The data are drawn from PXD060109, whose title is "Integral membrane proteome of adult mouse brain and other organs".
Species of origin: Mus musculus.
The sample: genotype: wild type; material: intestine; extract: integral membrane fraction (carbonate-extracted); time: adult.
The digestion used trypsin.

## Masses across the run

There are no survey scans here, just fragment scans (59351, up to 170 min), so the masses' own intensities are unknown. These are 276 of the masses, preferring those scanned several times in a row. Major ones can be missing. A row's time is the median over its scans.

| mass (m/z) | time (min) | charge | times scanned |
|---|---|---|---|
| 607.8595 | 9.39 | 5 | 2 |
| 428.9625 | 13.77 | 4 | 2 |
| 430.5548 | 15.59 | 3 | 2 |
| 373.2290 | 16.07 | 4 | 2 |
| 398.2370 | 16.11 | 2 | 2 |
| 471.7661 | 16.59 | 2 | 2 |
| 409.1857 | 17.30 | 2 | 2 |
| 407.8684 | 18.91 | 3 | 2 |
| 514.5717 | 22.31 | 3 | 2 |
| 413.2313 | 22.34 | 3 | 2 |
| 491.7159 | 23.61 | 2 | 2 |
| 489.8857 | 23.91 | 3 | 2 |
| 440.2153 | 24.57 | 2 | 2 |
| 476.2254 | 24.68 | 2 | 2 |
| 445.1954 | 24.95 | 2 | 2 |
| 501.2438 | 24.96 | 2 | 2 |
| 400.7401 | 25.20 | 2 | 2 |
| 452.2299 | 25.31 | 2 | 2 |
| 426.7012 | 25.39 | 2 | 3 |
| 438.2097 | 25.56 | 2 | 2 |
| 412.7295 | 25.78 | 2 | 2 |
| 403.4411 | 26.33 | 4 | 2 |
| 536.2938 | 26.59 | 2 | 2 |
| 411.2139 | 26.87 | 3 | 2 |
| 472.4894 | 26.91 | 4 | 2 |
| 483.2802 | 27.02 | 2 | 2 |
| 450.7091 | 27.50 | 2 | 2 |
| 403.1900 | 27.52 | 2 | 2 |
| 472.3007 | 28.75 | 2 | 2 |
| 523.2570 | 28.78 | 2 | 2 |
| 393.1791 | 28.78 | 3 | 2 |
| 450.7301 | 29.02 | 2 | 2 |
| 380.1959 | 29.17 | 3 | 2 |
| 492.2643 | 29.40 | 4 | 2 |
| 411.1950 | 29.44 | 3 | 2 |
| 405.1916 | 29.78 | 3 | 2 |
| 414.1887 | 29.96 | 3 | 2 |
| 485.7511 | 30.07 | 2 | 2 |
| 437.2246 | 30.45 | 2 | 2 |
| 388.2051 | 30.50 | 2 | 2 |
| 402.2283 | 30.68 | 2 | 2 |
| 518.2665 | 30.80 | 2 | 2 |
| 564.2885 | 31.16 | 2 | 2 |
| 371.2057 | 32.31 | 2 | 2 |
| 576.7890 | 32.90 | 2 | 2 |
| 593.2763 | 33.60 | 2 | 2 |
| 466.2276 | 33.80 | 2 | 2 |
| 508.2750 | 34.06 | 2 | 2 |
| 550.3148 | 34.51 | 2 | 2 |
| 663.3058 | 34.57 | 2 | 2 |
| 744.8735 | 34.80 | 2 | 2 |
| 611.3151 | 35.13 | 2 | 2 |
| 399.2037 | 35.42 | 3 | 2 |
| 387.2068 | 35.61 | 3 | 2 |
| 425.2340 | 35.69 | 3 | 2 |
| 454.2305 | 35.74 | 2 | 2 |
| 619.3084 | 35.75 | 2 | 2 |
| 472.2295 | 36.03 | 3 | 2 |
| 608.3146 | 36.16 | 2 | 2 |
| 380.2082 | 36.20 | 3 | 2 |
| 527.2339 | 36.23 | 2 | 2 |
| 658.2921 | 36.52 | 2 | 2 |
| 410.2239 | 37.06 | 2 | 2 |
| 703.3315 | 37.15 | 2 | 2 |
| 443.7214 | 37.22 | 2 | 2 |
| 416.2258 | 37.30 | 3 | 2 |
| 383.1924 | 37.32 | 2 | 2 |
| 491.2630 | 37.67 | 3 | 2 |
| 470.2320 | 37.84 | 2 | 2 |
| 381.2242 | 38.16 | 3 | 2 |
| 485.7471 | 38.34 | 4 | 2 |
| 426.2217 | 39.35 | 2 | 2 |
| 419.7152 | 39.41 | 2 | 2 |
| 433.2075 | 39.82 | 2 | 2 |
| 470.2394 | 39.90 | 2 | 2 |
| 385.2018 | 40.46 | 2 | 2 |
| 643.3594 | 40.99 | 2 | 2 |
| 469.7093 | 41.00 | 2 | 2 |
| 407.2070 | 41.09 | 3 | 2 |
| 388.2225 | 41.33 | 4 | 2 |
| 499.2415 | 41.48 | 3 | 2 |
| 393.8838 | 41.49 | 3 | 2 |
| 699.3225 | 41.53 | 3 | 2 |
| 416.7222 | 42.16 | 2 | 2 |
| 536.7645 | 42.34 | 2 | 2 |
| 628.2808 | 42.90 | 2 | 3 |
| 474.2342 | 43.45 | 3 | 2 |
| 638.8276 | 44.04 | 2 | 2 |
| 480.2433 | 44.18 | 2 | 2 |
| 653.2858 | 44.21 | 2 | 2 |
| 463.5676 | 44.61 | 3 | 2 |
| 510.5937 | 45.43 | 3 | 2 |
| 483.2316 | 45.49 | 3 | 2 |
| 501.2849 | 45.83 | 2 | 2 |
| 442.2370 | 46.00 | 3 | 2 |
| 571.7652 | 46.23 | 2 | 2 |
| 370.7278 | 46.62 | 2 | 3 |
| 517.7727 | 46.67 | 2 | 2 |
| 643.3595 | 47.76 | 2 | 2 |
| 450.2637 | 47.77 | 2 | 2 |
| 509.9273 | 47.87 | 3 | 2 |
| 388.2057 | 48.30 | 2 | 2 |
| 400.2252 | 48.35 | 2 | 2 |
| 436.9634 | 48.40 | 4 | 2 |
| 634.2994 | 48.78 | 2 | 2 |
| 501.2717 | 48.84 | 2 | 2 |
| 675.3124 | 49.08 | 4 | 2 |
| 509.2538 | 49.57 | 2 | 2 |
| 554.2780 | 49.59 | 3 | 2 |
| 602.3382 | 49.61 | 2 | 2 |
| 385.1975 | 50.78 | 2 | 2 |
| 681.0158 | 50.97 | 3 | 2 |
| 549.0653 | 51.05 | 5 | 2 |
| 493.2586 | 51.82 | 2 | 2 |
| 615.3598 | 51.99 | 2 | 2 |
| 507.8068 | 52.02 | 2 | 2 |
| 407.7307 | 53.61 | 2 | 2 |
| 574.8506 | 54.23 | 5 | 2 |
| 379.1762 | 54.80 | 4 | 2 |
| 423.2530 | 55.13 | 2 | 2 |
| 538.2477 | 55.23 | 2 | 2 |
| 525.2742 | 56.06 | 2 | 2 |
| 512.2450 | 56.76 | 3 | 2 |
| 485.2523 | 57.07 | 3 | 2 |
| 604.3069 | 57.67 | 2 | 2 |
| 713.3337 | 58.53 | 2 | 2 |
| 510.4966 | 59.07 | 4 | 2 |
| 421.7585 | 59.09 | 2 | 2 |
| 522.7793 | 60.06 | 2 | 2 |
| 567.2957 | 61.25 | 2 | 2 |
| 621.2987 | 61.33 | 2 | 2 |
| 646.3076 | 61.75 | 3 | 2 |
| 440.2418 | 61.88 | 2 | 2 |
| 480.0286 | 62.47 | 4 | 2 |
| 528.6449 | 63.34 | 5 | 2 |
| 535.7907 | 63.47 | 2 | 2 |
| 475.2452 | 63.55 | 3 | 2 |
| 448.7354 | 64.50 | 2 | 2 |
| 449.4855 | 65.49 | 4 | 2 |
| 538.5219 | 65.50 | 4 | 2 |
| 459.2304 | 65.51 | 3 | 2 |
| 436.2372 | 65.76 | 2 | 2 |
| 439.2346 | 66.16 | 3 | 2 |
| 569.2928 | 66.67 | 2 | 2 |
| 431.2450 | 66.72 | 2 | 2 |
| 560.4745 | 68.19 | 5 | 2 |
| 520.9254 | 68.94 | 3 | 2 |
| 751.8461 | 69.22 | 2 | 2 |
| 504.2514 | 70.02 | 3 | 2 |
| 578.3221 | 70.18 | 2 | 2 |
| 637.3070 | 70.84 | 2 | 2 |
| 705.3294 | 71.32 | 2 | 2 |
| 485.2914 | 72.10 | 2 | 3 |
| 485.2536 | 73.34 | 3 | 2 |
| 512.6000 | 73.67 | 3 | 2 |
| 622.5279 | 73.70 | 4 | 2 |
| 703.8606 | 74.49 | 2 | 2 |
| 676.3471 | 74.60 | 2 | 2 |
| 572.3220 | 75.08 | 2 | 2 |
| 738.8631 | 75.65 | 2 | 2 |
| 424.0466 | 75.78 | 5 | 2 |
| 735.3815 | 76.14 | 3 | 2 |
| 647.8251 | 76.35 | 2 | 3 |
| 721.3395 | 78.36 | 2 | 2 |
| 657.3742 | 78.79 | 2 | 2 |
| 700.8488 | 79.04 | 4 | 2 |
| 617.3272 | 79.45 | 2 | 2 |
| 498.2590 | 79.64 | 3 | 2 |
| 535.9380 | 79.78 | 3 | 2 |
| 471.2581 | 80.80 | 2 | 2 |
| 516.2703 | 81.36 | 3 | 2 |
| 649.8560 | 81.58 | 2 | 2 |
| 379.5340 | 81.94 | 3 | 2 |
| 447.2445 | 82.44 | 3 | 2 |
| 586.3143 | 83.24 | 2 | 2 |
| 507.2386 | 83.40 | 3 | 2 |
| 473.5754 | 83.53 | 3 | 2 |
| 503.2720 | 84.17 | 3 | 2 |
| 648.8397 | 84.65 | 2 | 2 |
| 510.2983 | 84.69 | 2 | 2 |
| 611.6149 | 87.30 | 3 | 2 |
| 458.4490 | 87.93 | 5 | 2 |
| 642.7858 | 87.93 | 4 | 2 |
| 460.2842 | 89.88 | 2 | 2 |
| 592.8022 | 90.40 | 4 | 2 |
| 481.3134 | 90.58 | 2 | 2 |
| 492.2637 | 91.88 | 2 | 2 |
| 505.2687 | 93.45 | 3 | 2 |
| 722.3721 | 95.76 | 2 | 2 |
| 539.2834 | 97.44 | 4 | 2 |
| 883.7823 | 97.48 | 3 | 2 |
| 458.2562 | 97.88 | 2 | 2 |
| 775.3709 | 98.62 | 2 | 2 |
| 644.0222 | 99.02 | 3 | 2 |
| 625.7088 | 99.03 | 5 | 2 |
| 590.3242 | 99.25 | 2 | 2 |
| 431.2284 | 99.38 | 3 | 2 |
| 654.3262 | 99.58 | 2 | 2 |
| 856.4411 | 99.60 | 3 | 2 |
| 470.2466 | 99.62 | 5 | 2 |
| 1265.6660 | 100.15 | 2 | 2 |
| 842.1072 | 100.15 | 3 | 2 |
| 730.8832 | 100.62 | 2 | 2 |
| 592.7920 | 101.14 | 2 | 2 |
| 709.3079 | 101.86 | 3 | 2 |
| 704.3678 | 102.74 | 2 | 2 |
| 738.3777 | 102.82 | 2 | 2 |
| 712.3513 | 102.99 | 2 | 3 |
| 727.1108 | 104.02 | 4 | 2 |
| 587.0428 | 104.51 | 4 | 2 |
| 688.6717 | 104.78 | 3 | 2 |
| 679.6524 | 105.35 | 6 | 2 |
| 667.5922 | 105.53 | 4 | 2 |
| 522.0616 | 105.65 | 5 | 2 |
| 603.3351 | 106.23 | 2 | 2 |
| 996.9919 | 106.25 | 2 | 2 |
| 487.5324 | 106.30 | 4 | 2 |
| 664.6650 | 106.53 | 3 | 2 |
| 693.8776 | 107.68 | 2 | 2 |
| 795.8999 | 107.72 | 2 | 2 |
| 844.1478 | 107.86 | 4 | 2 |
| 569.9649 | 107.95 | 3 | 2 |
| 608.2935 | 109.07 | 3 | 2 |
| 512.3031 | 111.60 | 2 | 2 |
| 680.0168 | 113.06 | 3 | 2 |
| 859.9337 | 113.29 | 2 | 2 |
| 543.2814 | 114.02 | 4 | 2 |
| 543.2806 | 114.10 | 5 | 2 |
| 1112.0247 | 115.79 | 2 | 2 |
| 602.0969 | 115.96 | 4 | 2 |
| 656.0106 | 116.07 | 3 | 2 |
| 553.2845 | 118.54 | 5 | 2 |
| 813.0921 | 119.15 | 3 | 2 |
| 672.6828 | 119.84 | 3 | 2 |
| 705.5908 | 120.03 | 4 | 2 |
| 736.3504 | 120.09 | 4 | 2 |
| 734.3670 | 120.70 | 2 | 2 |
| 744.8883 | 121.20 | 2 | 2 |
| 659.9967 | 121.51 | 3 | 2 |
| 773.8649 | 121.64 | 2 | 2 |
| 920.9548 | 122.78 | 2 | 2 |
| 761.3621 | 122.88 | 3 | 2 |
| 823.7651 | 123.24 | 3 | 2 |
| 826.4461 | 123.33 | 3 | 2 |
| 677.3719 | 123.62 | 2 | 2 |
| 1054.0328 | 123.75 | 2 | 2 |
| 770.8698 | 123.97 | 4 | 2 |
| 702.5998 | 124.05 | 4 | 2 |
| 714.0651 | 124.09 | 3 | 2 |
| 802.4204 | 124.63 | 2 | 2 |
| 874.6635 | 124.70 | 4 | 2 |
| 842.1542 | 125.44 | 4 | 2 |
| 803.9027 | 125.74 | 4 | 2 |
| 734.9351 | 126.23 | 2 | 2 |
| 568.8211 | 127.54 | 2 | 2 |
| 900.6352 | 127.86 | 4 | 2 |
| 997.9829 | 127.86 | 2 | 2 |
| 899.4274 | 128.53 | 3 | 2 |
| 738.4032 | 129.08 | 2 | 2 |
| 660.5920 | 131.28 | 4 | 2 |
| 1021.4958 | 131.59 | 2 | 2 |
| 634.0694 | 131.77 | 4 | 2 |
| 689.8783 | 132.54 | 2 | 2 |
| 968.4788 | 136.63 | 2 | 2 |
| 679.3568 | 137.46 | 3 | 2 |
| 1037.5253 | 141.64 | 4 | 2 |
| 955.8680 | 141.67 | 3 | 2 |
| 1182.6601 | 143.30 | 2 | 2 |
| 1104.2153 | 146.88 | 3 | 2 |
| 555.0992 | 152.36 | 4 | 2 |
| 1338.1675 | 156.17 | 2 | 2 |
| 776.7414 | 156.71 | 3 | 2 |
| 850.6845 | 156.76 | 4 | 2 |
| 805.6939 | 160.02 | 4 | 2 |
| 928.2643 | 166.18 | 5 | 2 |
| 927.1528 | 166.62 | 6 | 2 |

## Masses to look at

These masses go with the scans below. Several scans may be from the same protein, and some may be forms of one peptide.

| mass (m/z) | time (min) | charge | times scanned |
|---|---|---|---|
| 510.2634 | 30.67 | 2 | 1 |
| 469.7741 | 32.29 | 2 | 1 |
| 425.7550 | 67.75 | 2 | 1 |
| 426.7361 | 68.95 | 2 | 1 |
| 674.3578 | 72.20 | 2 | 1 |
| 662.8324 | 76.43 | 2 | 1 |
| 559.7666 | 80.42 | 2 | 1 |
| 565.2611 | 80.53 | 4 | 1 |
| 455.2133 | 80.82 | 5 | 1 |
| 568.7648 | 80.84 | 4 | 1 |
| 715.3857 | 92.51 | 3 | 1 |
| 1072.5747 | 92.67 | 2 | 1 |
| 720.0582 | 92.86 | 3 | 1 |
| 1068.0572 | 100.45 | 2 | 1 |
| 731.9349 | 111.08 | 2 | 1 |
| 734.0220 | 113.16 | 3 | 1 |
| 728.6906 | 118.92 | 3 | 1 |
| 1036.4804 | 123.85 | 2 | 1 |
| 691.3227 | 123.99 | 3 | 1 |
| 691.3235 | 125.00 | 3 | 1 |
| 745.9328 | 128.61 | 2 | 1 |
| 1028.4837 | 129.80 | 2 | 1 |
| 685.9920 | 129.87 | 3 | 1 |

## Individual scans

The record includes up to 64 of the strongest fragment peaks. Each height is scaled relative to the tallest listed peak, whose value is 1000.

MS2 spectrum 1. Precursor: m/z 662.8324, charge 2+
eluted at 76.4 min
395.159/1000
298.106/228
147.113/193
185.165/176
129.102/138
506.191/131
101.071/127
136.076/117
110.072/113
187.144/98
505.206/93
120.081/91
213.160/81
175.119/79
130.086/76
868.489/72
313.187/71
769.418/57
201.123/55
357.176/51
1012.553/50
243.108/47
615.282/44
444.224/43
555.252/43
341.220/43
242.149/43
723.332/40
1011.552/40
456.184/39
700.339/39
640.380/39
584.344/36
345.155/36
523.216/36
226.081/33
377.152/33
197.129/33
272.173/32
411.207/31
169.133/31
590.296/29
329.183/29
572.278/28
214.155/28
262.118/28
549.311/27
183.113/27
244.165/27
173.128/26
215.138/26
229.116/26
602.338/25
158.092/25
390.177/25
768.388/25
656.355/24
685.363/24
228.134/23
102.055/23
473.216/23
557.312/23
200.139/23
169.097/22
Peptide: VLQNFTVQPC(+47.98)K
P(correct): 90%
From: Cytochrome P450 3A13 (Cyp3a13, Q64464)
What each peak is: 101.071: Q immonium, 120.081: F immonium, 129.102: y1-H2O, 130.086: y1-NH3, 147.113: y1, 173.128: int TV-CO, 183.113: int TV-H2O, 185.165: a2, 200.139: int VQ-CO, 201.123: int TV, 213.160: b2, 214.155: int LQ-CO, 228.134: int VQ, 242.149: int LQ, 243.108: int QN, 262.118: int NF, 298.106: y2, 329.183: int TVQ, 341.220: b3, 377.152: y3-H2O, 390.177: int QNF, 395.159: y3, 505.206: y4-H2O, 506.191: y4-NH3, 523.216: y4, 685.363: b6-H2O, 723.332: y6

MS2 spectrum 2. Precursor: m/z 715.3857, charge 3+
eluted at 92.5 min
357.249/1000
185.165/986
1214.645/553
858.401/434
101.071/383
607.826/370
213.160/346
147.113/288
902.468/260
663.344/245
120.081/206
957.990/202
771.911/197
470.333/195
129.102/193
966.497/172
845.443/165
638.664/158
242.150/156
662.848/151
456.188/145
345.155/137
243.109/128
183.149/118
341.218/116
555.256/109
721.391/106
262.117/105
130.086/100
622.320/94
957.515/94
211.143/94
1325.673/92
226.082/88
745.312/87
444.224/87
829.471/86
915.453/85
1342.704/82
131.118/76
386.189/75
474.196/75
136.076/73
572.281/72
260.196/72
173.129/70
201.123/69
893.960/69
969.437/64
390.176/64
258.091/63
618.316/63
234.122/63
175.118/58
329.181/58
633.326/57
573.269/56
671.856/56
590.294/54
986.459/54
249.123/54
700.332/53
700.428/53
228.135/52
Against scan 1, the neutral mass is about 819.49 Da heavier. The peaks in common include that scan's b2, b3 and y1. Moved by the same mass: scan 1's y3 to 1214.645 (y10 here), y4 to 1342.704 (y11 here).
Peptide: VLQNFTVQPC(+57.02)KETEIPLK
P(correct): 99%
From: Cytochrome P450 3A13 (Cyp3a13, Q64464)
What each peak is: 101.071: Q immonium, 120.081: F immonium, 129.102: y1-H2O, 130.086: y1-NH3, 147.113: y1, 173.129: int TV-CO, 183.149: int IP-CO, 185.165: a2, 201.123: int TV, 211.143: int IP, 213.160: b2, 228.135: int VQ, 234.122: int NF-CO, 242.150: int LQ, 243.109: int QN, 249.123: int FT, 258.091: int PC(+57.02), 260.196: y2, 262.117: int NF, 329.181: int TVQ, 341.218: b3, 357.249: y3, 390.176: int QNF, 470.333: y4, 607.826: y10²⁺, 662.848: y11-H2O²⁺, 663.344: y11-NH3²⁺, 671.856: y11²⁺, 700.428: y6, 721.391: y12²⁺, 771.911: y13²⁺, 829.471: y7, 845.443: y14²⁺, 893.960: y15-NH3²⁺, 902.468: y15²⁺, 957.990: y16-NH3²⁺, 966.497: y16²⁺, 1214.645: y10, 1325.673: y11-NH3, 1342.704: y11

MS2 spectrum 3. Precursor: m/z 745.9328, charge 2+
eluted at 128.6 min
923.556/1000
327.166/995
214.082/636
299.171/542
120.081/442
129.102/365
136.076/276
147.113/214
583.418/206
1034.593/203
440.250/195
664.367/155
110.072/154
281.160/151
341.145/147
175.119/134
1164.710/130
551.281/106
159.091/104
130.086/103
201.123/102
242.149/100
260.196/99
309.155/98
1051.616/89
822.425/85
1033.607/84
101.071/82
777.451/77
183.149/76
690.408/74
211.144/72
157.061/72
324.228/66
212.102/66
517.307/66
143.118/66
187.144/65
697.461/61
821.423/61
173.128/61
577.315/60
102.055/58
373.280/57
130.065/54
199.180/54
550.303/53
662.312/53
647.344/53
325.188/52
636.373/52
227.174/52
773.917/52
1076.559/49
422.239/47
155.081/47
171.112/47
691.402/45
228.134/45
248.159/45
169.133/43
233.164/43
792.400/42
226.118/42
Peptide: (+27.99)-QGLLQPENPLLLK
P(correct): 90%
From: Cytochrome P450 3A13 (Cyp3a13, Q64464)
What each peak is: 101.071: Q immonium, 102.055: E immonium, 129.102: y1-H2O, 130.086: y1-NH3, 143.118: int GL-CO, 147.113: y1, 157.061: b1, 171.112: int GL, 183.149: int PL-CO, 199.180: int LL-CO, 211.144: int PL, 212.102: int NP, 214.082: b2, 226.118: int QP, 227.174: int LL, 242.149: int LQ, 260.196: y2, 299.171: a3, 309.155: b3-H2O, 324.228: int PLL, 325.188: int NPL, 327.166: b3, 341.145: int PEN, 373.280: y3, 422.239: b4-H2O, 440.250: b4, 517.307: y9-H2O²⁺, 550.303: b5-H2O, 551.281: b5-NH3, 583.418: y5, 664.367: int PENPLL, 697.461: y6, 923.556: y8, 1033.607: y9-H2O, 1034.593: y9-NH3, 1051.616: y9

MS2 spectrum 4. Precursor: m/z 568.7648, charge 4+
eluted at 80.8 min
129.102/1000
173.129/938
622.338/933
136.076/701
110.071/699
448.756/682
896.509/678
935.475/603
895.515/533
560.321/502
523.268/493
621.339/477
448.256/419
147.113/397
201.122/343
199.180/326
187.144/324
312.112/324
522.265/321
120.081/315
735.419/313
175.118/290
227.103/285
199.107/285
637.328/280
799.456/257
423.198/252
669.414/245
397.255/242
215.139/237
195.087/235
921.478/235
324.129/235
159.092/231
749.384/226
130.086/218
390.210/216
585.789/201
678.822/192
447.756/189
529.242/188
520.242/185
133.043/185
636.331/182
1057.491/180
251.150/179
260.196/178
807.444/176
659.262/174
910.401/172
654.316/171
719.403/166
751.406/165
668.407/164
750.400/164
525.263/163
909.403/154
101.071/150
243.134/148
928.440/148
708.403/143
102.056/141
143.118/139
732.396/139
Peptide: C(+71.04)HAFEKEWIEC(+57.02)AHGIGGTR
P(correct): 70%
From: NADH dehydrogenase [ubiquinone] iron-sulfur protein 5 (Ndufs5, Q99LY9), if the peptide is right
What each peak is: 102.056: E immonium, 110.071: H immonium, 120.081: F immonium, 133.043: C(cam) immonium, 159.092: W immonium, 175.118: y1, 312.112: b2, 390.210: y4, 520.242: y10-H2O²⁺, 529.242: y10²⁺, 560.321: y6, 585.789: y11²⁺, 654.316: y17³⁺, 659.262: b5, 678.822: y12²⁺, 750.400: y8-H2O, 928.440: y9, 1057.491: y10

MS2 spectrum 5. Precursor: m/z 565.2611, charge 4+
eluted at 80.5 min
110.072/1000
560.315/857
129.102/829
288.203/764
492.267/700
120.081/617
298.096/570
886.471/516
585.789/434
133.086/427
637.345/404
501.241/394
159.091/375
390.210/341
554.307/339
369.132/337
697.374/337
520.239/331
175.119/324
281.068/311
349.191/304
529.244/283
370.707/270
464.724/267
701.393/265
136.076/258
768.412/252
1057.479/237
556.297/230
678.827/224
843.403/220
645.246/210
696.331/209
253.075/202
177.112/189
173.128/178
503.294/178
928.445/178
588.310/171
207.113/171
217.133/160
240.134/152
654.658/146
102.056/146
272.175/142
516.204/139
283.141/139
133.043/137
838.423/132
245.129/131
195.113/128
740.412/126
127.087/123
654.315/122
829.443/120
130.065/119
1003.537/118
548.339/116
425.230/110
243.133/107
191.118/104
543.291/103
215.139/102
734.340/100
Peptide: C(+57.02)HAFEKEWIEC(+57.02)AHGIGGTR
P(correct): 99%
From: NADH dehydrogenase [ubiquinone] iron-sulfur protein 5 (Ndufs5, Q99LY9)
What each peak is: 102.056: E immonium, 110.072: H immonium, 120.081: F immonium, 133.043: a1, 159.091: W immonium, 175.119: y1, 215.139: int IE-CO, 243.133: int IE, 298.096: b2, 349.191: y7²⁺, 369.132: b3, 390.210: y4, 464.724: y9²⁺, 503.294: y5, 516.204: b4, 520.239: y10-H2O²⁺, 529.244: y10²⁺, 543.291: y6-NH3, 560.315: y6, 585.789: y11²⁺, 645.246: b5, 654.315: y17³⁺, 678.827: y12²⁺, 697.374: y7, 734.340: y13-H2O²⁺, 768.412: y8, 928.445: y9, 1057.479: y10
Probable second peptide in the scan: FPGQLNADLR/2 at m/z 565.80, with 245.129: b2, 288.203: y2, 588.310: y5, 701.393: y6, 843.403: b8, 886.471: y8

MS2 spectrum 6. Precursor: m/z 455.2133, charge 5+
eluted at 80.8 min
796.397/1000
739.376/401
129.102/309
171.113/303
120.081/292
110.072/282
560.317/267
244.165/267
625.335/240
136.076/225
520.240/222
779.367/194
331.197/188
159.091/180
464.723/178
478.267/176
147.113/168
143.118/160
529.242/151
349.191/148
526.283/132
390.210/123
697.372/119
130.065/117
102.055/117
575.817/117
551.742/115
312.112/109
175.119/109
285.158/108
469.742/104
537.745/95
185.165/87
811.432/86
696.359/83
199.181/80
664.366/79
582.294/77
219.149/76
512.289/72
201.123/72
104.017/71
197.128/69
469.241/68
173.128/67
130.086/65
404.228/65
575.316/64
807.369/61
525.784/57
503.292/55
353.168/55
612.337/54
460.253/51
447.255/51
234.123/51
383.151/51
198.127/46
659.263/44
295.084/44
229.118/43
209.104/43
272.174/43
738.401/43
Compared with scan 5, this peptide measures about 14.01 Da heavier. Shared peaks include scan 5's y1, y4, y5, y6, y7, y7²⁺, y9²⁺ and y10²⁺. Moved by the same mass: scan 5's b2 to 312.112, b3 to 383.151, b5 to 659.263.
Peptide: C(+71.04)HAFEKEWIEC(+57.02)AHGIGGTR
P(correct): 70%
From: NADH dehydrogenase [ubiquinone] iron-sulfur protein 5 (Ndufs5, Q99LY9), if the peptide is right
What each peak is: 102.055: E immonium, 110.072: H immonium, 120.081: F immonium, 159.091: W immonium, 175.119: y1, 285.158: int GIGG, 312.112: b2, 349.191: y7²⁺, 353.168: y10³⁺, 383.151: b3, 390.210: y4, 464.723: y9²⁺, 503.292: y5, 520.240: y10-H2O²⁺, 529.242: y10²⁺, 551.742: b8²⁺, 560.317: y6, 659.263: b5, 697.372: y7

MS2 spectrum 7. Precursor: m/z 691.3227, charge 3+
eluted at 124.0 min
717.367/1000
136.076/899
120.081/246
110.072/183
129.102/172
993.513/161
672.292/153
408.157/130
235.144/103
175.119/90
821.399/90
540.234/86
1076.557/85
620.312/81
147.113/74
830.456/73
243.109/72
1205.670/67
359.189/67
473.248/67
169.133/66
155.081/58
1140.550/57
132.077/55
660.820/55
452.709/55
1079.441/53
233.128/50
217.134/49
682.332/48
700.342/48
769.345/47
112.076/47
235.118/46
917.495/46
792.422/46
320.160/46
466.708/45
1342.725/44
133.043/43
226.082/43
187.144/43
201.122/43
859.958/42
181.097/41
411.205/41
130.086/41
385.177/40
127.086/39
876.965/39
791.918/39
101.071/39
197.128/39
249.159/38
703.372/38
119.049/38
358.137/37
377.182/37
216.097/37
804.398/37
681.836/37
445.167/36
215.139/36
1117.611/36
Peptide: NQDSINPYM(+15.99)YLPFGSGPR
P(correct): 99%
From: Cytochrome P450 3A13 (Cyp3a13, Q64464)
What each peak is: 101.071: Q immonium, 120.081: F immonium, 127.086: int GP-CO, 136.076: Y immonium, 155.081: int GP, 175.119: y1, 201.122: int SI, 226.082: b2-NH3, 243.109: b2, 358.137: b3, 359.189: y7²⁺, 408.157: int PYM(+15.99), 445.167: b4, 473.248: y5, 540.234: b5-H2O, 620.312: y6, 672.292: b6, 700.342: y7-NH3, 717.367: y7, 769.345: b7, 830.456: y8, 993.513: y9, 1076.557: y10-CH4SO, 1079.441: b9, 1140.550: y10

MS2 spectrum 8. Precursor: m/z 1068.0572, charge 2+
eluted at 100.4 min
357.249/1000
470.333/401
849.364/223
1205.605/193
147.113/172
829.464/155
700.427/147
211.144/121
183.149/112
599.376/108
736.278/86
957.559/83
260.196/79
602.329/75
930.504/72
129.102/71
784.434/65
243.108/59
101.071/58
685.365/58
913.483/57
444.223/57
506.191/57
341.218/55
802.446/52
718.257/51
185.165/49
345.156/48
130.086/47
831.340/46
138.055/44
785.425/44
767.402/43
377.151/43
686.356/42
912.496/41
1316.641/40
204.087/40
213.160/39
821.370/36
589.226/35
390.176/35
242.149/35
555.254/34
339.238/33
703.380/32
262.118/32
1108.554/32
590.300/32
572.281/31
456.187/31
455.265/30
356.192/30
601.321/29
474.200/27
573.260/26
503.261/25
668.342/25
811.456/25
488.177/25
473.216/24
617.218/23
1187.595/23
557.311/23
Relative to scan 2, this peptide measures about 9.04 Da lighter. Recurring here: that scan's b2, b3, y1, y2, y3, y4, y6 and y7. Shifted by that mass: scan 2's y10 to 1205.605.
Peptide: VLQNFTVQPC(+47.98)KETEIPLK
P(correct): 90%
From: Cytochrome P450 3A13 (Cyp3a13, Q64464)
What each peak is: 101.071: Q immonium, 129.102: y1-H2O, 130.086: y1-NH3, 147.113: y1, 183.149: int IP-CO, 185.165: a2, 211.144: int IP, 213.160: b2, 242.149: int LQ, 243.108: int QN, 260.196: y2, 262.118: int NF, 339.238: y3-H2O, 341.218: b3, 356.192: int LQN, 357.249: y3, 377.151: int PC(+47.98)K, 390.176: int QNF, 455.265: b4, 470.333: y4, 503.261: int LQNF, 506.191: int PC(+47.98)KE, 599.376: y5, 602.329: b5, 685.365: b6-H2O, 686.356: b6-NH3, 700.427: y6, 703.380: b6, 736.278: int PC(+47.98)KETE, 784.434: b7-H2O, 785.425: b7-NH3, 802.446: b7, 811.456: y7-H2O, 829.464: y7, 912.496: b8-H2O, 913.483: b8-NH3, 930.504: b8, 957.559: y8, 1108.554: y9, 1187.595: y10-H2O, 1205.605: y10, 1316.641: y11-NH3

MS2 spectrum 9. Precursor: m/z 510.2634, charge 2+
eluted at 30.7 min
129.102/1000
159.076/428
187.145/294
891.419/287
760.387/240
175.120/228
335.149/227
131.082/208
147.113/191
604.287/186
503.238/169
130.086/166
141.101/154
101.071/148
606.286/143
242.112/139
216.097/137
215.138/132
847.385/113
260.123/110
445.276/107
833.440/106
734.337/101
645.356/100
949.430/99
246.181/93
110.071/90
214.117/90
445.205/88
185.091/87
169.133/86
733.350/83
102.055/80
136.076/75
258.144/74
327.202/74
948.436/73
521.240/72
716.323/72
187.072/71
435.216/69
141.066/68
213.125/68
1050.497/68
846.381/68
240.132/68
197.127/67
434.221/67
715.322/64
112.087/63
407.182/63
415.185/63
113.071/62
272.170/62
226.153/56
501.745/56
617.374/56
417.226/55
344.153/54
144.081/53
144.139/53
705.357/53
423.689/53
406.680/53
Peptide: KMDAELGQK
P(correct): 99%
From: T-cell surface glycoprotein CD8 alpha chain (Cd8a, P01731)
What each peak is: 101.071: Q immonium, 102.055: E immonium, 129.102: y1-H2O, 130.086: y1-NH3, 147.113: y1, 258.144: y2-NH3, 445.276: y4, 501.745: parent-NH3²⁺, 645.356: y6, 760.387: y7, 891.419: y8

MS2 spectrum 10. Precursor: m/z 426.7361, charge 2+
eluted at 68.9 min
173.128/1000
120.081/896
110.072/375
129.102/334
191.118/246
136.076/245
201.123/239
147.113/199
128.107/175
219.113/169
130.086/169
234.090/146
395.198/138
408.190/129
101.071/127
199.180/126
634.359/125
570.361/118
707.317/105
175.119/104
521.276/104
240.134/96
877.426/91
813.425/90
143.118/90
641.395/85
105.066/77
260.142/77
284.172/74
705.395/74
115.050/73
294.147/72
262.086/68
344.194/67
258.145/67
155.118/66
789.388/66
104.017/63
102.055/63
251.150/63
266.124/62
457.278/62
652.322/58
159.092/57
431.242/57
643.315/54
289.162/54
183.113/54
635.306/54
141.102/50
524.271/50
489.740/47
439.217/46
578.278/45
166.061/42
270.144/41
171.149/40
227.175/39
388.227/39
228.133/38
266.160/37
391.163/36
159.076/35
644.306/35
Peptide: FALINM(+15.99)K
P(correct): 99%
From: Cytochrome P450 3A13 (Cyp3a13, Q64464)
What each peak is: 120.081: F immonium, 129.102: y1-H2O, 130.086: y1-NH3, 147.113: y1, 191.118: a2, 219.113: b2, 294.147: y2, 344.194: y3-CH4SO, 391.163: y3-NH3, 408.190: y3, 457.278: y4-CH4SO, 521.276: y4, 570.361: y5-CH4SO, 634.359: y5, 641.395: y6-CH4SO, 705.395: y6
Probable second peptide in the scan: TVVTGIEM(+15.99)FHK/3 at m/z 426.56, with 201.123: b2, 284.172: y2, 431.242: y3, 578.278: y4, 707.317: y5, 877.426: y7

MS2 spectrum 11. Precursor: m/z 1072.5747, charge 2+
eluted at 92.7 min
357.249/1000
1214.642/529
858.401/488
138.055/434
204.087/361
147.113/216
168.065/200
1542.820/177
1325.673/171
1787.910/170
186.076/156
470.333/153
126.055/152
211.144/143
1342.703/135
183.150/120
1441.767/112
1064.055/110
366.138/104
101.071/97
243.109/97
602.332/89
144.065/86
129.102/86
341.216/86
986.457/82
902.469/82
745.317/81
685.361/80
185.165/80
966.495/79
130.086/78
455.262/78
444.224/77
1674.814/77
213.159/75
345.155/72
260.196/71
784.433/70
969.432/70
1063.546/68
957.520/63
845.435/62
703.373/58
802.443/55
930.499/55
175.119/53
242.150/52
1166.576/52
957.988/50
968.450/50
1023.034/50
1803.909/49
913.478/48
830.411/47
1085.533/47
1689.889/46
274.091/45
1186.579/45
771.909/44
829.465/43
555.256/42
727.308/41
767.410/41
The same neutral mass as scan 2, in a different charge state and at about the same time. Shared peaks include that scan's y4, y7, y10, y11, y13²⁺, y14²⁺, y15²⁺ and y16²⁺.
Peptide: VLQNFTVQPC(+57.02)KETEIPLK
P(correct): 99%
From: Cytochrome P450 3A13 (Cyp3a13, Q64464)
What each peak is: 101.071: Q immonium, 129.102: y1-H2O, 130.086: y1-NH3, 147.113: y1, 183.150: int IP-CO, 185.165: a2, 211.144: int IP, 213.159: b2, 242.150: int LQ, 243.109: int QN, 260.196: y2, 341.216: b3, 357.249: y3, 455.262: b4, 470.333: y4, 602.332: b5, 685.361: b6-H2O, 703.373: b6, 745.317: int PC(+57.02)KETE, 771.909: y13²⁺, 784.433: b7-H2O, 802.443: b7, 829.465: y7, 845.435: y14²⁺, 902.469: y15²⁺, 913.478: b8-NH3, 930.499: b8, 957.988: y16-NH3²⁺, 966.495: y16²⁺, 1023.034: y17²⁺, 1064.055: parent-NH3²⁺, 1214.642: y10, 1325.673: y11-NH3, 1342.703: y11, 1441.767: y12, 1542.820: y13, 1674.814: b14, 1689.889: y14, 1787.910: b15, 1803.909: y15

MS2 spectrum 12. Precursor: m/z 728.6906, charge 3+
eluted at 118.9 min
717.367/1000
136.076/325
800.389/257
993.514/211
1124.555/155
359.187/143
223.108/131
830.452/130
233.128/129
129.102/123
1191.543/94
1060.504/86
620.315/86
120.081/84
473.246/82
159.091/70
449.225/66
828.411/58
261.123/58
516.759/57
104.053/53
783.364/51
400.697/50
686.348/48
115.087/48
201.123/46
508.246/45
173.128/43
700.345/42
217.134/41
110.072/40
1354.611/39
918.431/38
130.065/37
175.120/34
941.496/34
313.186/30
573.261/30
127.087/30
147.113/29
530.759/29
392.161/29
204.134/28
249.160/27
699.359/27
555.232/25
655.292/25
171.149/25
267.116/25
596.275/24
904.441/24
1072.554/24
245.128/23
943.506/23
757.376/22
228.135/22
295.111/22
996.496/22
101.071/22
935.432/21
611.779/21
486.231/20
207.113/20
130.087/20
Relative to scan 7, the neutral mass is about 112.10 Da heavier. Shared peaks include scan 7's y1, y5, y6, y7, y7²⁺, y8 and y9. Shifted by that mass: scan 7's b9 to 1191.543 (b10 here).
Peptide: KNQDSINPYMYLPFGSGPR
P(correct): 99%
From: Cytochrome P450 3A13 (Cyp3a13, Q64464)
What each peak is: 101.071: Q immonium, 104.053: M immonium, 120.081: F immonium, 136.076: Y immonium, 173.128: int SI-CO, 175.120: y1, 201.123: int SI, 217.134: int PF-CO, 228.135: int IN, 233.128: int PY-CO, 245.128: int PF, 261.123: int PY, 267.116: int YM-CO, 295.111: int YM, 359.187: y7²⁺, 392.161: int PYM, 400.697: b7²⁺, 449.225: b8²⁺, 473.246: y5, 486.231: b4, 530.759: b9²⁺, 573.261: b5, 596.275: b10²⁺, 620.315: y6, 686.348: b6, 699.359: y7-H2O, 700.345: y7-NH3, 717.367: y7, 783.364: b7-NH3, 800.389: b7, 830.452: y8, 993.514: y9, 1060.504: b9, 1124.555: y10, 1191.543: b10, 1354.611: b11

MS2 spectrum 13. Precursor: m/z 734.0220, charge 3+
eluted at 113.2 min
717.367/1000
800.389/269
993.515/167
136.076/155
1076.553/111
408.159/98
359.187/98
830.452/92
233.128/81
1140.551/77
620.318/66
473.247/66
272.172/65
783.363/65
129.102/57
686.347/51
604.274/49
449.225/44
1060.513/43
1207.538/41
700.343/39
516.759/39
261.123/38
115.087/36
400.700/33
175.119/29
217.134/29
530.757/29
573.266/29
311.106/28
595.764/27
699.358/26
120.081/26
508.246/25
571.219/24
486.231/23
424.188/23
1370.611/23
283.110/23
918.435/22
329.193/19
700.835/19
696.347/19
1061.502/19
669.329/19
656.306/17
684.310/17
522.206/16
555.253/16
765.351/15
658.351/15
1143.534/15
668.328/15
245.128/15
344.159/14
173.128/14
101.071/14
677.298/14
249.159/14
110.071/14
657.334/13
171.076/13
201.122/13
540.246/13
Compared with scan 12, the neutral mass is about 15.99 Da heavier. Recurring here: scan 12's b9²⁺, y1, y5, y6, y7, y7²⁺, y8 and y9. Shifted by that mass, divided by the ion's charge: that scan's b10 to 1207.538, b10²⁺ to 604.274, b11 to 1370.611, y10 to 1140.551.
Peptide: KNQDSINPYM(+15.99)YLPFGSGPR
P(correct): 99%
From: Cytochrome P450 3A13 (Cyp3a13, Q64464)
What each peak is: 101.071: Q immonium, 120.081: F immonium, 136.076: Y immonium, 173.128: int SI-CO, 175.119: y1, 201.122: int SI, 217.134: int PF-CO, 233.128: int PY-CO, 245.128: int PF, 261.123: int PY, 272.172: y2, 283.110: int YM(+15.99)-CO, 311.106: int YM(+15.99), 329.193: y3, 359.187: y7²⁺, 400.700: b7²⁺, 408.159: int PYM(+15.99), 424.188: int M(+15.99)YL, 449.225: b8²⁺, 473.247: y5, 486.231: b4, 530.757: b9²⁺, 555.253: b5-H2O, 571.219: int PYM(+15.99)Y, 573.266: b5, 595.764: b10-NH3²⁺, 604.274: b10²⁺, 620.318: y6, 658.351: a6, 677.298: b11-NH3²⁺, 684.310: int PYM(+15.99)YL, 686.347: b6, 699.358: y7-H2O, 700.343: y7-NH3, 700.835: y12²⁺, 717.367: y7, 783.363: b7-NH3, 800.389: b7, 830.452: y8, 993.515: y9, 1060.513: b9, 1076.553: y10-CH4SO, 1140.551: y10, 1207.538: b10, 1370.611: b11

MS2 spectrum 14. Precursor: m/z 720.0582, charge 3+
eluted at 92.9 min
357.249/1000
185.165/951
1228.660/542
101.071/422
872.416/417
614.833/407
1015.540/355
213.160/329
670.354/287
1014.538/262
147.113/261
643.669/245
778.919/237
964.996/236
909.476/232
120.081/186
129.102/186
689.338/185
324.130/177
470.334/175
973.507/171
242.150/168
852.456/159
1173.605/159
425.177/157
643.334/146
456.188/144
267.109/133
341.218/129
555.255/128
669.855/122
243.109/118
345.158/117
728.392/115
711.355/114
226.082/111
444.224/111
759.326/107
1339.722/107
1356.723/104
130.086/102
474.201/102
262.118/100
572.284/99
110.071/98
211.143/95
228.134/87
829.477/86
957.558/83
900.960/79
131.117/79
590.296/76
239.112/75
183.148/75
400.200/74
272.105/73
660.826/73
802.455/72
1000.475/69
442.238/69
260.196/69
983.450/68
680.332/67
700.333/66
Compared with scan 2, this peptide measures about 14.02 Da heavier. Shared peaks include scan 2's b2, b3, y1, y2, y3 and y4. Moved by the same mass, divided by the ion's charge: that scan's y10 to 1228.660, y10²⁺ to 614.833, y11 to 1356.723, y12²⁺ to 728.392, y13²⁺ to 778.919.
Peptide: VLQNFTVQPC(+71.04)KETEIPLK
P(correct): 75%
From: Cytochrome P450 3A13 (Cyp3a13, Q64464), if the peptide is right
What each peak is: 101.071: Q immonium, 120.081: F immonium, 129.102: y1-H2O, 130.086: y1-NH3, 147.113: y1, 183.148: int IP-CO, 185.165: a2, 211.143: int IP, 213.160: b2, 228.134: int VQ, 242.150: int LQ, 243.109: int QN, 260.196: y2, 262.118: int NF, 272.105: int PC(+71.04), 341.218: b3, 357.249: y3, 400.200: int PC(+71.04)K, 470.334: y4, 614.833: y10²⁺, 669.855: y11-H2O²⁺, 670.354: y11-NH3²⁺, 728.392: y12²⁺, 778.919: y13²⁺, 852.456: y14²⁺, 900.960: y15-NH3²⁺, 909.476: y15²⁺, 957.558: y8, 964.996: y16-NH3²⁺, 973.507: y16²⁺, 1228.660: y10, 1356.723: y11

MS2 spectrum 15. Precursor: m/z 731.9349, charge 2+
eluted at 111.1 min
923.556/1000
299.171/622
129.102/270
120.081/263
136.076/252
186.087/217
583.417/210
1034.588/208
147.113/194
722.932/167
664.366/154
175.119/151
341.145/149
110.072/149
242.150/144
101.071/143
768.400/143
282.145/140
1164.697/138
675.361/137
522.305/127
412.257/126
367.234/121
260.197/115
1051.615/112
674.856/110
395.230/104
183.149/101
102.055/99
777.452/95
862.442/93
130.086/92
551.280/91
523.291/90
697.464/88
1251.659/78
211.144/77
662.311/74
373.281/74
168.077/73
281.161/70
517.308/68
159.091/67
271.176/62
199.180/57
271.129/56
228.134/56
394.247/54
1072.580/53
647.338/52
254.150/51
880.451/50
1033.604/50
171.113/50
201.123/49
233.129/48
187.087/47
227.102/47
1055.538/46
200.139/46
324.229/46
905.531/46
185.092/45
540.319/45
Relative to scan 3, the neutral mass is about 28.00 Da lighter. Recurring here: that scan's y1, y2, y3, y5, y6, y8 and y9. Moved by the same mass: scan 3's b2 to 186.087, b3 to 299.171, b4 to 412.257.
Peptide: QGLLQPENPLLLK
P(correct): 99%
From: Cytochrome P450 3A13 (Cyp3a13, Q64464)
What each peak is: 101.071: a1, 102.055: E immonium, 129.102: y1-H2O, 130.086: y1-NH3, 147.113: y1, 168.077: b2-H2O, 171.113: int GL, 183.149: int PL-CO, 186.087: b2, 211.144: int PL, 227.102: int PE, 242.150: int LQ, 260.197: y2, 271.176: a3, 281.161: b3-H2O, 282.145: b3-NH3, 299.171: b3, 324.229: int PLL, 341.145: int PEN, 373.281: y3, 394.247: b4-H2O, 395.230: b4-NH3, 412.257: b4, 517.308: y9-H2O²⁺, 522.305: b5-H2O, 523.291: b5-NH3, 540.319: b5, 551.280: int PENPL, 583.417: y5, 664.366: int PENPLL, 697.464: y6, 722.932: parent-H2O²⁺, 862.442: b8-H2O, 880.451: b8, 923.556: y8, 1033.604: y9-H2O, 1034.588: y9-NH3, 1051.615: y9, 1072.580: b10-H2O, 1164.697: y10

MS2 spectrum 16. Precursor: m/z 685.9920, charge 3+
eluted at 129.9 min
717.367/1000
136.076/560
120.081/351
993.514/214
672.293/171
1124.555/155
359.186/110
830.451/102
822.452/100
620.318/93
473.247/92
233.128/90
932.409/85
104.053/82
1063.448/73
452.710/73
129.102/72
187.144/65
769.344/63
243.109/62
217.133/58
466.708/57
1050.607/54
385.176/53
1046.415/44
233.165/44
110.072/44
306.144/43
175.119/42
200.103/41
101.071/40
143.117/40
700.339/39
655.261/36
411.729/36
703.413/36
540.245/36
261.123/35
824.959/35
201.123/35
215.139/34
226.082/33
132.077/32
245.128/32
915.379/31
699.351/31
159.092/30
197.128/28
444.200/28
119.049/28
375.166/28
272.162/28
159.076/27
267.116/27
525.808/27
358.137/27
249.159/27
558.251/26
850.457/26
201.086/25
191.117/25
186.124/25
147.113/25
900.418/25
Against scan 7, the neutral mass is about 15.99 Da lighter. Recurring here: scan 7's b7, y1, y5, y6, y7, y7²⁺, y8 and y9. Moved by the same mass: that scan's b9 to 1063.448, y10 to 1124.555.
Peptide: NQDSINPYMYLPFGSGPR
P(correct): 99%
From: Cytochrome P450 3A13 (Cyp3a13, Q64464)
What each peak is: 101.071: Q immonium, 104.053: M immonium, 120.081: F immonium, 136.076: Y immonium, 175.119: y1, 200.103: y4-NH3²⁺, 201.123: int SI, 217.133: int PF-CO, 226.082: b2-NH3, 233.128: int PY-CO, 243.109: b2, 245.128: int PF, 261.123: int PY, 358.137: b3, 359.186: y7²⁺, 375.166: int NPY, 473.247: y5, 540.245: b5-H2O, 558.251: b5, 620.318: y6, 655.261: b6-NH3, 672.293: b6, 699.351: y7-H2O, 700.339: y7-NH3, 717.367: y7, 769.344: b7, 830.451: y8, 915.379: b8-NH3, 932.409: b8, 993.514: y9, 1046.415: b9-NH3, 1063.448: b9, 1124.555: y10

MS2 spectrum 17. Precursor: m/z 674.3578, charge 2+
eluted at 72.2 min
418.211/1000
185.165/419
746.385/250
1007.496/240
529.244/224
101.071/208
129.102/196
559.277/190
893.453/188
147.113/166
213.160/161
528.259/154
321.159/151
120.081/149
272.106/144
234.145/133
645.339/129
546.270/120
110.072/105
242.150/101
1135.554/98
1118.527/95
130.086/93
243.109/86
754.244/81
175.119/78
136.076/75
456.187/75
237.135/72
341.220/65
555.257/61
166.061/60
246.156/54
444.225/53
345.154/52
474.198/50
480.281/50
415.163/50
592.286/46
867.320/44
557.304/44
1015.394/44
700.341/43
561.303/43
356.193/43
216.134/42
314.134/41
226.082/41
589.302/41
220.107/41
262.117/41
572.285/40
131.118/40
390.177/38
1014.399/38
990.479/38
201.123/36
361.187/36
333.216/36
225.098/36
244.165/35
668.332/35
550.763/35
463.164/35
Against scan 1, this peptide measures about 23.05 Da heavier. The peaks in common include scan 1's b2, b3 and y1. Moved by the same mass: scan 1's y2 to 321.159, y3 to 418.211, y4 to 546.270, y6 to 746.385.
Peptide: VLQNFTVQPC(+71.04)K
P(correct): 90%
From: Cytochrome P450 3A13 (Cyp3a13, Q64464)
What each peak is: 101.071: Q immonium, 120.081: F immonium, 129.102: y1-H2O, 130.086: y1-NH3, 147.113: y1, 185.165: a2, 201.123: int TV, 213.160: b2, 242.150: int LQ, 243.109: int QN, 262.117: int NF, 272.106: int PC(+71.04), 321.159: y2, 341.220: b3, 356.193: int LQN, 390.177: int QNF, 418.211: y3, 528.259: y4-H2O, 529.244: y4-NH3, 546.270: y4, 559.277: y9-H2O²⁺, 645.339: y5, 746.385: y6, 893.453: y7, 990.479: y8-NH3, 1007.496: y8, 1118.527: y9-NH3, 1135.554: y9

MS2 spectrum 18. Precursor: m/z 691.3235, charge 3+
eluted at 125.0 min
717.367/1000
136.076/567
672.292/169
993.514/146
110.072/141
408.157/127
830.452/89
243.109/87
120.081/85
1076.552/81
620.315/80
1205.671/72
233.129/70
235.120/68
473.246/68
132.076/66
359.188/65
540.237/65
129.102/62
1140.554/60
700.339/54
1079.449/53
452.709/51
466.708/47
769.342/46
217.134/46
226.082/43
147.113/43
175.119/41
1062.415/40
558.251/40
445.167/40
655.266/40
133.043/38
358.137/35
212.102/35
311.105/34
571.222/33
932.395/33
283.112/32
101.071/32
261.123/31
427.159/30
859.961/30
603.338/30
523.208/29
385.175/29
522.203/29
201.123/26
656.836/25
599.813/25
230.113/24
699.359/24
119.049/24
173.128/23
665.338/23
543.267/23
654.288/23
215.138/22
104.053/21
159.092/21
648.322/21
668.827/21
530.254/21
Same precursor as scan 7. Recurring here: scan 7's y1, y5, y6, y7, y7²⁺, y8, y9 and y10.
Peptide: NQDSINPYM(+15.99)YLPFGSGPR
P(correct): 99%
From: Cytochrome P450 3A13 (Cyp3a13, Q64464)
What each peak is: 101.071: Q immonium, 104.053: M immonium, 120.081: F immonium, 136.076: Y immonium, 173.128: int SI-CO, 175.119: y1, 201.123: int SI, 212.102: int NP, 226.082: b2-NH3, 233.129: int PY-CO, 243.109: b2, 261.123: int PY, 283.112: int YM(+15.99)-CO, 311.105: int YM(+15.99), 358.137: b3, 359.188: y7²⁺, 408.157: int PYM(+15.99), 427.159: b4-H2O, 445.167: b4, 473.246: y5, 522.203: int NPYM(+15.99), 530.254: a5, 540.237: b5-H2O, 558.251: b5, 571.222: int PYM(+15.99)Y, 620.315: y6, 654.288: b6-H2O, 655.266: b6-NH3, 672.292: b6, 699.359: y7-H2O, 700.339: y7-NH3, 717.367: y7, 769.342: b7, 830.452: y8, 993.514: y9, 1062.415: b9-NH3, 1076.552: y10-CH4SO, 1079.449: b9, 1140.554: y10

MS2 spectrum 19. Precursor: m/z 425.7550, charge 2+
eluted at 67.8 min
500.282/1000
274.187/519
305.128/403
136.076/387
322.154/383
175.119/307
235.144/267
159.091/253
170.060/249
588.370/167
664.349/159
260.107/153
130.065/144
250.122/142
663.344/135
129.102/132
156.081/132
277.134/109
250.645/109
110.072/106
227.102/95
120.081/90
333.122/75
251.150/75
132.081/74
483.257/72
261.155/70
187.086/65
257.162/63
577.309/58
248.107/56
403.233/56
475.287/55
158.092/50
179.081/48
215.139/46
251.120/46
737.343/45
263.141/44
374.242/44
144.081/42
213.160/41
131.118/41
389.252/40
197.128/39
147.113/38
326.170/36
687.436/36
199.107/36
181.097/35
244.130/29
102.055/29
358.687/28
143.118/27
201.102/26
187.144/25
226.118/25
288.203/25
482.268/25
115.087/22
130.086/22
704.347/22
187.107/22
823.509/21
Peptide: YVLTLNK
P(correct): 99%
From: T-cell surface glycoprotein CD8 alpha chain (Cd8a, P01731)
What each peak is: 129.102: y1-H2O, 130.086: y1-NH3, 136.076: Y immonium, 147.113: y1, 235.144: a2, 244.130: y2-NH3, 261.155: y2, 263.141: b2, 374.242: y3, 475.287: y4, 588.370: y5, 687.436: y6

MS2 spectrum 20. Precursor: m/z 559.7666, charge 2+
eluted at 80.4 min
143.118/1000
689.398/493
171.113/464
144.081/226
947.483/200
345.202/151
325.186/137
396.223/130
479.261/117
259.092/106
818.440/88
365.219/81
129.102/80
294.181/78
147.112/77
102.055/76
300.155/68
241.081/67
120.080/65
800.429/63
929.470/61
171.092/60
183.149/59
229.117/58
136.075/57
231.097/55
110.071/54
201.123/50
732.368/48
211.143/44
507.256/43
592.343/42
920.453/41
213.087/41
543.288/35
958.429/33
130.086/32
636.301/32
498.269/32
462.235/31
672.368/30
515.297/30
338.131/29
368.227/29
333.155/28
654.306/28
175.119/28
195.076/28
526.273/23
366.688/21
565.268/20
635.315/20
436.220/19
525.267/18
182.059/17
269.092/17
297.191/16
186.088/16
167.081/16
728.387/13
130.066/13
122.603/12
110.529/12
Peptide: unassigned
Some peaks fit a peptide that may have been co-isolated: AVEEPLNAFK/2 at m/z 559.30, with 147.112: y1, 171.113: b2, 294.181: y2, 300.155: b3, 365.219: y3, 479.261: y4, 592.343: y5, 689.398: y6, 818.440: y7, 947.483: y8

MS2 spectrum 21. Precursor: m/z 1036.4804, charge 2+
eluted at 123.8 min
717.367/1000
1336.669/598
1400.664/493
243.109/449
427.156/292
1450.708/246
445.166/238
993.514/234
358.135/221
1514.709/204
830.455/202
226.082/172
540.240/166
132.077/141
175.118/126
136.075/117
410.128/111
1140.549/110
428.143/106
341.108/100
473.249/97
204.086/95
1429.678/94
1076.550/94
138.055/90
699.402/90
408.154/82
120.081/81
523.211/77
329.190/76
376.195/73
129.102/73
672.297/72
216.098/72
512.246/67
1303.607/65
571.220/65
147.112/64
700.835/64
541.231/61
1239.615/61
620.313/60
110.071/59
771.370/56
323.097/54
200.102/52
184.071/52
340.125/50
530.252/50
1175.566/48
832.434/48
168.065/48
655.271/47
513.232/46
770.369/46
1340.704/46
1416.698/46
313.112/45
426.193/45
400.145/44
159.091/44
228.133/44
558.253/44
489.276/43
The same neutral mass as scan 7, in a different charge state and at about the same time. Recurring here: scan 7's b6, y1, y5, y6, y7, y8, y9 and y10.
Peptide: NQDSINPYM(+15.99)YLPFGSGPR
P(correct): 99%
From: Cytochrome P450 3A13 (Cyp3a13, Q64464)
What each peak is: 120.081: F immonium, 136.075: Y immonium, 175.118: y1, 226.082: b2-NH3, 228.133: int IN, 243.109: b2, 329.190: y3, 340.125: b3-H2O, 341.108: b3-NH3, 358.135: b3, 427.156: b4-H2O, 428.143: b4-NH3, 445.166: b4, 473.249: y5, 530.252: a5, 540.240: b5-H2O, 541.231: b5-NH3, 558.253: b5, 571.220: int PYM(+15.99)Y, 620.313: y6, 655.271: b6-NH3, 672.297: b6, 700.835: y12²⁺, 717.367: y7, 830.455: y8, 993.514: y9, 1076.550: y10-CH4SO, 1140.549: y10, 1239.615: y11-CH4SO, 1303.607: y11, 1336.669: y12-CH4SO, 1400.664: y12, 1450.708: y13-CH4SO, 1514.709: y13

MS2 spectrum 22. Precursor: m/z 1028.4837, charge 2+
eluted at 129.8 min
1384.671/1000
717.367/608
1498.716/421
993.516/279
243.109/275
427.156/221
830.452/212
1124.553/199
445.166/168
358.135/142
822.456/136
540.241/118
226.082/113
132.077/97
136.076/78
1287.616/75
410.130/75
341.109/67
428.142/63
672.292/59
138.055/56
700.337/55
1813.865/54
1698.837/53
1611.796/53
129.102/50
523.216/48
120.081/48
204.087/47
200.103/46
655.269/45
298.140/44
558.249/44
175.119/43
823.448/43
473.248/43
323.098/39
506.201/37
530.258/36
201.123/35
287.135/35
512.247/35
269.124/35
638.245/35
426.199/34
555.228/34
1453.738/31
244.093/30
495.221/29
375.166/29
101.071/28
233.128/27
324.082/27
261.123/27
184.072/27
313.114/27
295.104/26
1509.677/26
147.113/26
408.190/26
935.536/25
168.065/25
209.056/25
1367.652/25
Same neutral mass as scan 16, in a different charge state and at about the same time. Shared peaks include that scan's b5, b6, y1, y5, y7, y8, y9 and y10.
Peptide: NQDSINPYMYLPFGSGPR
P(correct): 99%
From: Cytochrome P450 3A13 (Cyp3a13, Q64464)
What each peak is: 101.071: Q immonium, 120.081: F immonium, 136.076: Y immonium, 175.119: y1, 201.123: int SI, 226.082: b2-NH3, 233.128: int PY-CO, 243.109: b2, 244.093: int QD, 261.123: int PY, 341.109: b3-NH3, 358.135: b3, 375.166: int NPY, 427.156: b4-H2O, 428.142: b4-NH3, 445.166: b4, 473.248: y5, 530.258: a5, 540.241: b5-H2O, 555.228: int PYMY, 558.249: b5, 655.269: b6-NH3, 672.292: b6, 700.337: y7-NH3, 717.367: y7, 830.452: y8, 993.516: y9, 1124.553: y10, 1287.616: y11, 1367.652: y12-NH3, 1384.671: y12, 1498.716: y13, 1611.796: y14, 1698.837: y15, 1813.865: y16

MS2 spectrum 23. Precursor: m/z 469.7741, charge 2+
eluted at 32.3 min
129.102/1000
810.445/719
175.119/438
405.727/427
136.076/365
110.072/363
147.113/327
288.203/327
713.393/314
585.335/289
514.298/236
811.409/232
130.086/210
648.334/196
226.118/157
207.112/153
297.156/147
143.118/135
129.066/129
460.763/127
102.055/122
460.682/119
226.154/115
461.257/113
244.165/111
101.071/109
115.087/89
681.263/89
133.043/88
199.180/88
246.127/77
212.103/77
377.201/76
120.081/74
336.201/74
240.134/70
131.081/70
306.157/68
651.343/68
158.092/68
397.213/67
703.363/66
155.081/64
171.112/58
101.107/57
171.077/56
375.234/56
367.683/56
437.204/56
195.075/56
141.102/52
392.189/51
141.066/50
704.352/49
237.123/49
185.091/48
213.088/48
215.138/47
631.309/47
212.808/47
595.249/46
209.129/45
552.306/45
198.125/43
Peptide: KPQAPELR
P(correct): 99%
From: T-cell surface glycoprotein CD8 alpha chain (Cd8a, P01731)
What each peak is: 101.071: Q immonium, 101.107: a1, 102.055: E immonium, 158.092: y1-NH3, 175.119: y1, 209.129: b2-NH3, 226.154: b2, 288.203: y2, 297.156: int PQA, 336.201: b3-H2O, 397.213: y7-NH3²⁺, 405.727: y7²⁺, 461.257: parent-NH3²⁺, 514.298: y4, 585.335: y5, 651.343: b6, 713.393: y6, 810.445: y7

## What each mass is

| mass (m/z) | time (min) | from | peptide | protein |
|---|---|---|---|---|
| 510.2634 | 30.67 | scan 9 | KMDAELGQK | Cd8a |
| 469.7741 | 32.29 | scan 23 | KPQAPELR | Cd8a |
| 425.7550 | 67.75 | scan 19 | YVLTLNK | Cd8a |
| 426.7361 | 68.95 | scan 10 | FALINM(+15.99)K | Cyp3a13 |
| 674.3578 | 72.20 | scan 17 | VLQNFTVQPC(+71.04)K | Cyp3a13 |
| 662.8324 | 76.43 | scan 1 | VLQNFTVQPC(+47.98)K | Cyp3a13 |
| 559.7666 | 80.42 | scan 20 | not assigned | - |
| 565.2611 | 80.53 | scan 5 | C(+57.02)HAFEKEWIEC(+57.02)AHGIGGTR | Ndufs5 |
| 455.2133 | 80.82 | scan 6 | C(+71.04)HAFEKEWIEC(+57.02)AHGIGGTR (uncertain) | Ndufs5, if the peptide is right |
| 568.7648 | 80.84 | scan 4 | C(+71.04)HAFEKEWIEC(+57.02)AHGIGGTR (uncertain) | Ndufs5, if the peptide is right |
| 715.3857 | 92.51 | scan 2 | VLQNFTVQPC(+57.02)KETEIPLK | Cyp3a13 |
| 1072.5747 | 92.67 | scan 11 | VLQNFTVQPC(+57.02)KETEIPLK | Cyp3a13 |
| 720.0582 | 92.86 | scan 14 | VLQNFTVQPC(+71.04)KETEIPLK (uncertain) | Cyp3a13, if the peptide is right |
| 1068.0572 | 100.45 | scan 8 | VLQNFTVQPC(+47.98)KETEIPLK | Cyp3a13 |
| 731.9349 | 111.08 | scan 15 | QGLLQPENPLLLK | Cyp3a13 |
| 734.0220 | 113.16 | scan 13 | KNQDSINPYM(+15.99)YLPFGSGPR | Cyp3a13 |
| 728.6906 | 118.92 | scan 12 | KNQDSINPYMYLPFGSGPR | Cyp3a13 |
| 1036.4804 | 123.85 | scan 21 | NQDSINPYM(+15.99)YLPFGSGPR | Cyp3a13 |
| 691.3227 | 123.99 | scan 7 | NQDSINPYM(+15.99)YLPFGSGPR | Cyp3a13 |
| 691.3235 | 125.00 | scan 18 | NQDSINPYM(+15.99)YLPFGSGPR | Cyp3a13 |
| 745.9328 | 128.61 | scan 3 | (+27.99)-QGLLQPENPLLLK | Cyp3a13 |
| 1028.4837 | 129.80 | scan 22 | NQDSINPYMYLPFGSGPR | Cyp3a13 |
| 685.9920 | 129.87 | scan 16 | NQDSINPYMYLPFGSGPR | Cyp3a13 |

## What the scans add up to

- Scans 1, 2, 3, 7, 8, 10, 11, 12, 13, 15, 16, 17, 18, 21 and 22: 6 peptides of Cytochrome P450 3A13 (Cyp3a13, Q64464). These scans cover residues 422-440, 447-453, 459-476 and 480-492 of its 503 residues. Scan 14 may belong here too.
- Scans 9, 19 and 23: 3 peptides of T-cell surface glycoprotein CD8 alpha chain (Cd8a, P01731). These scans cover residues 28-35, 40-48 and 112-118 of its 247 residues.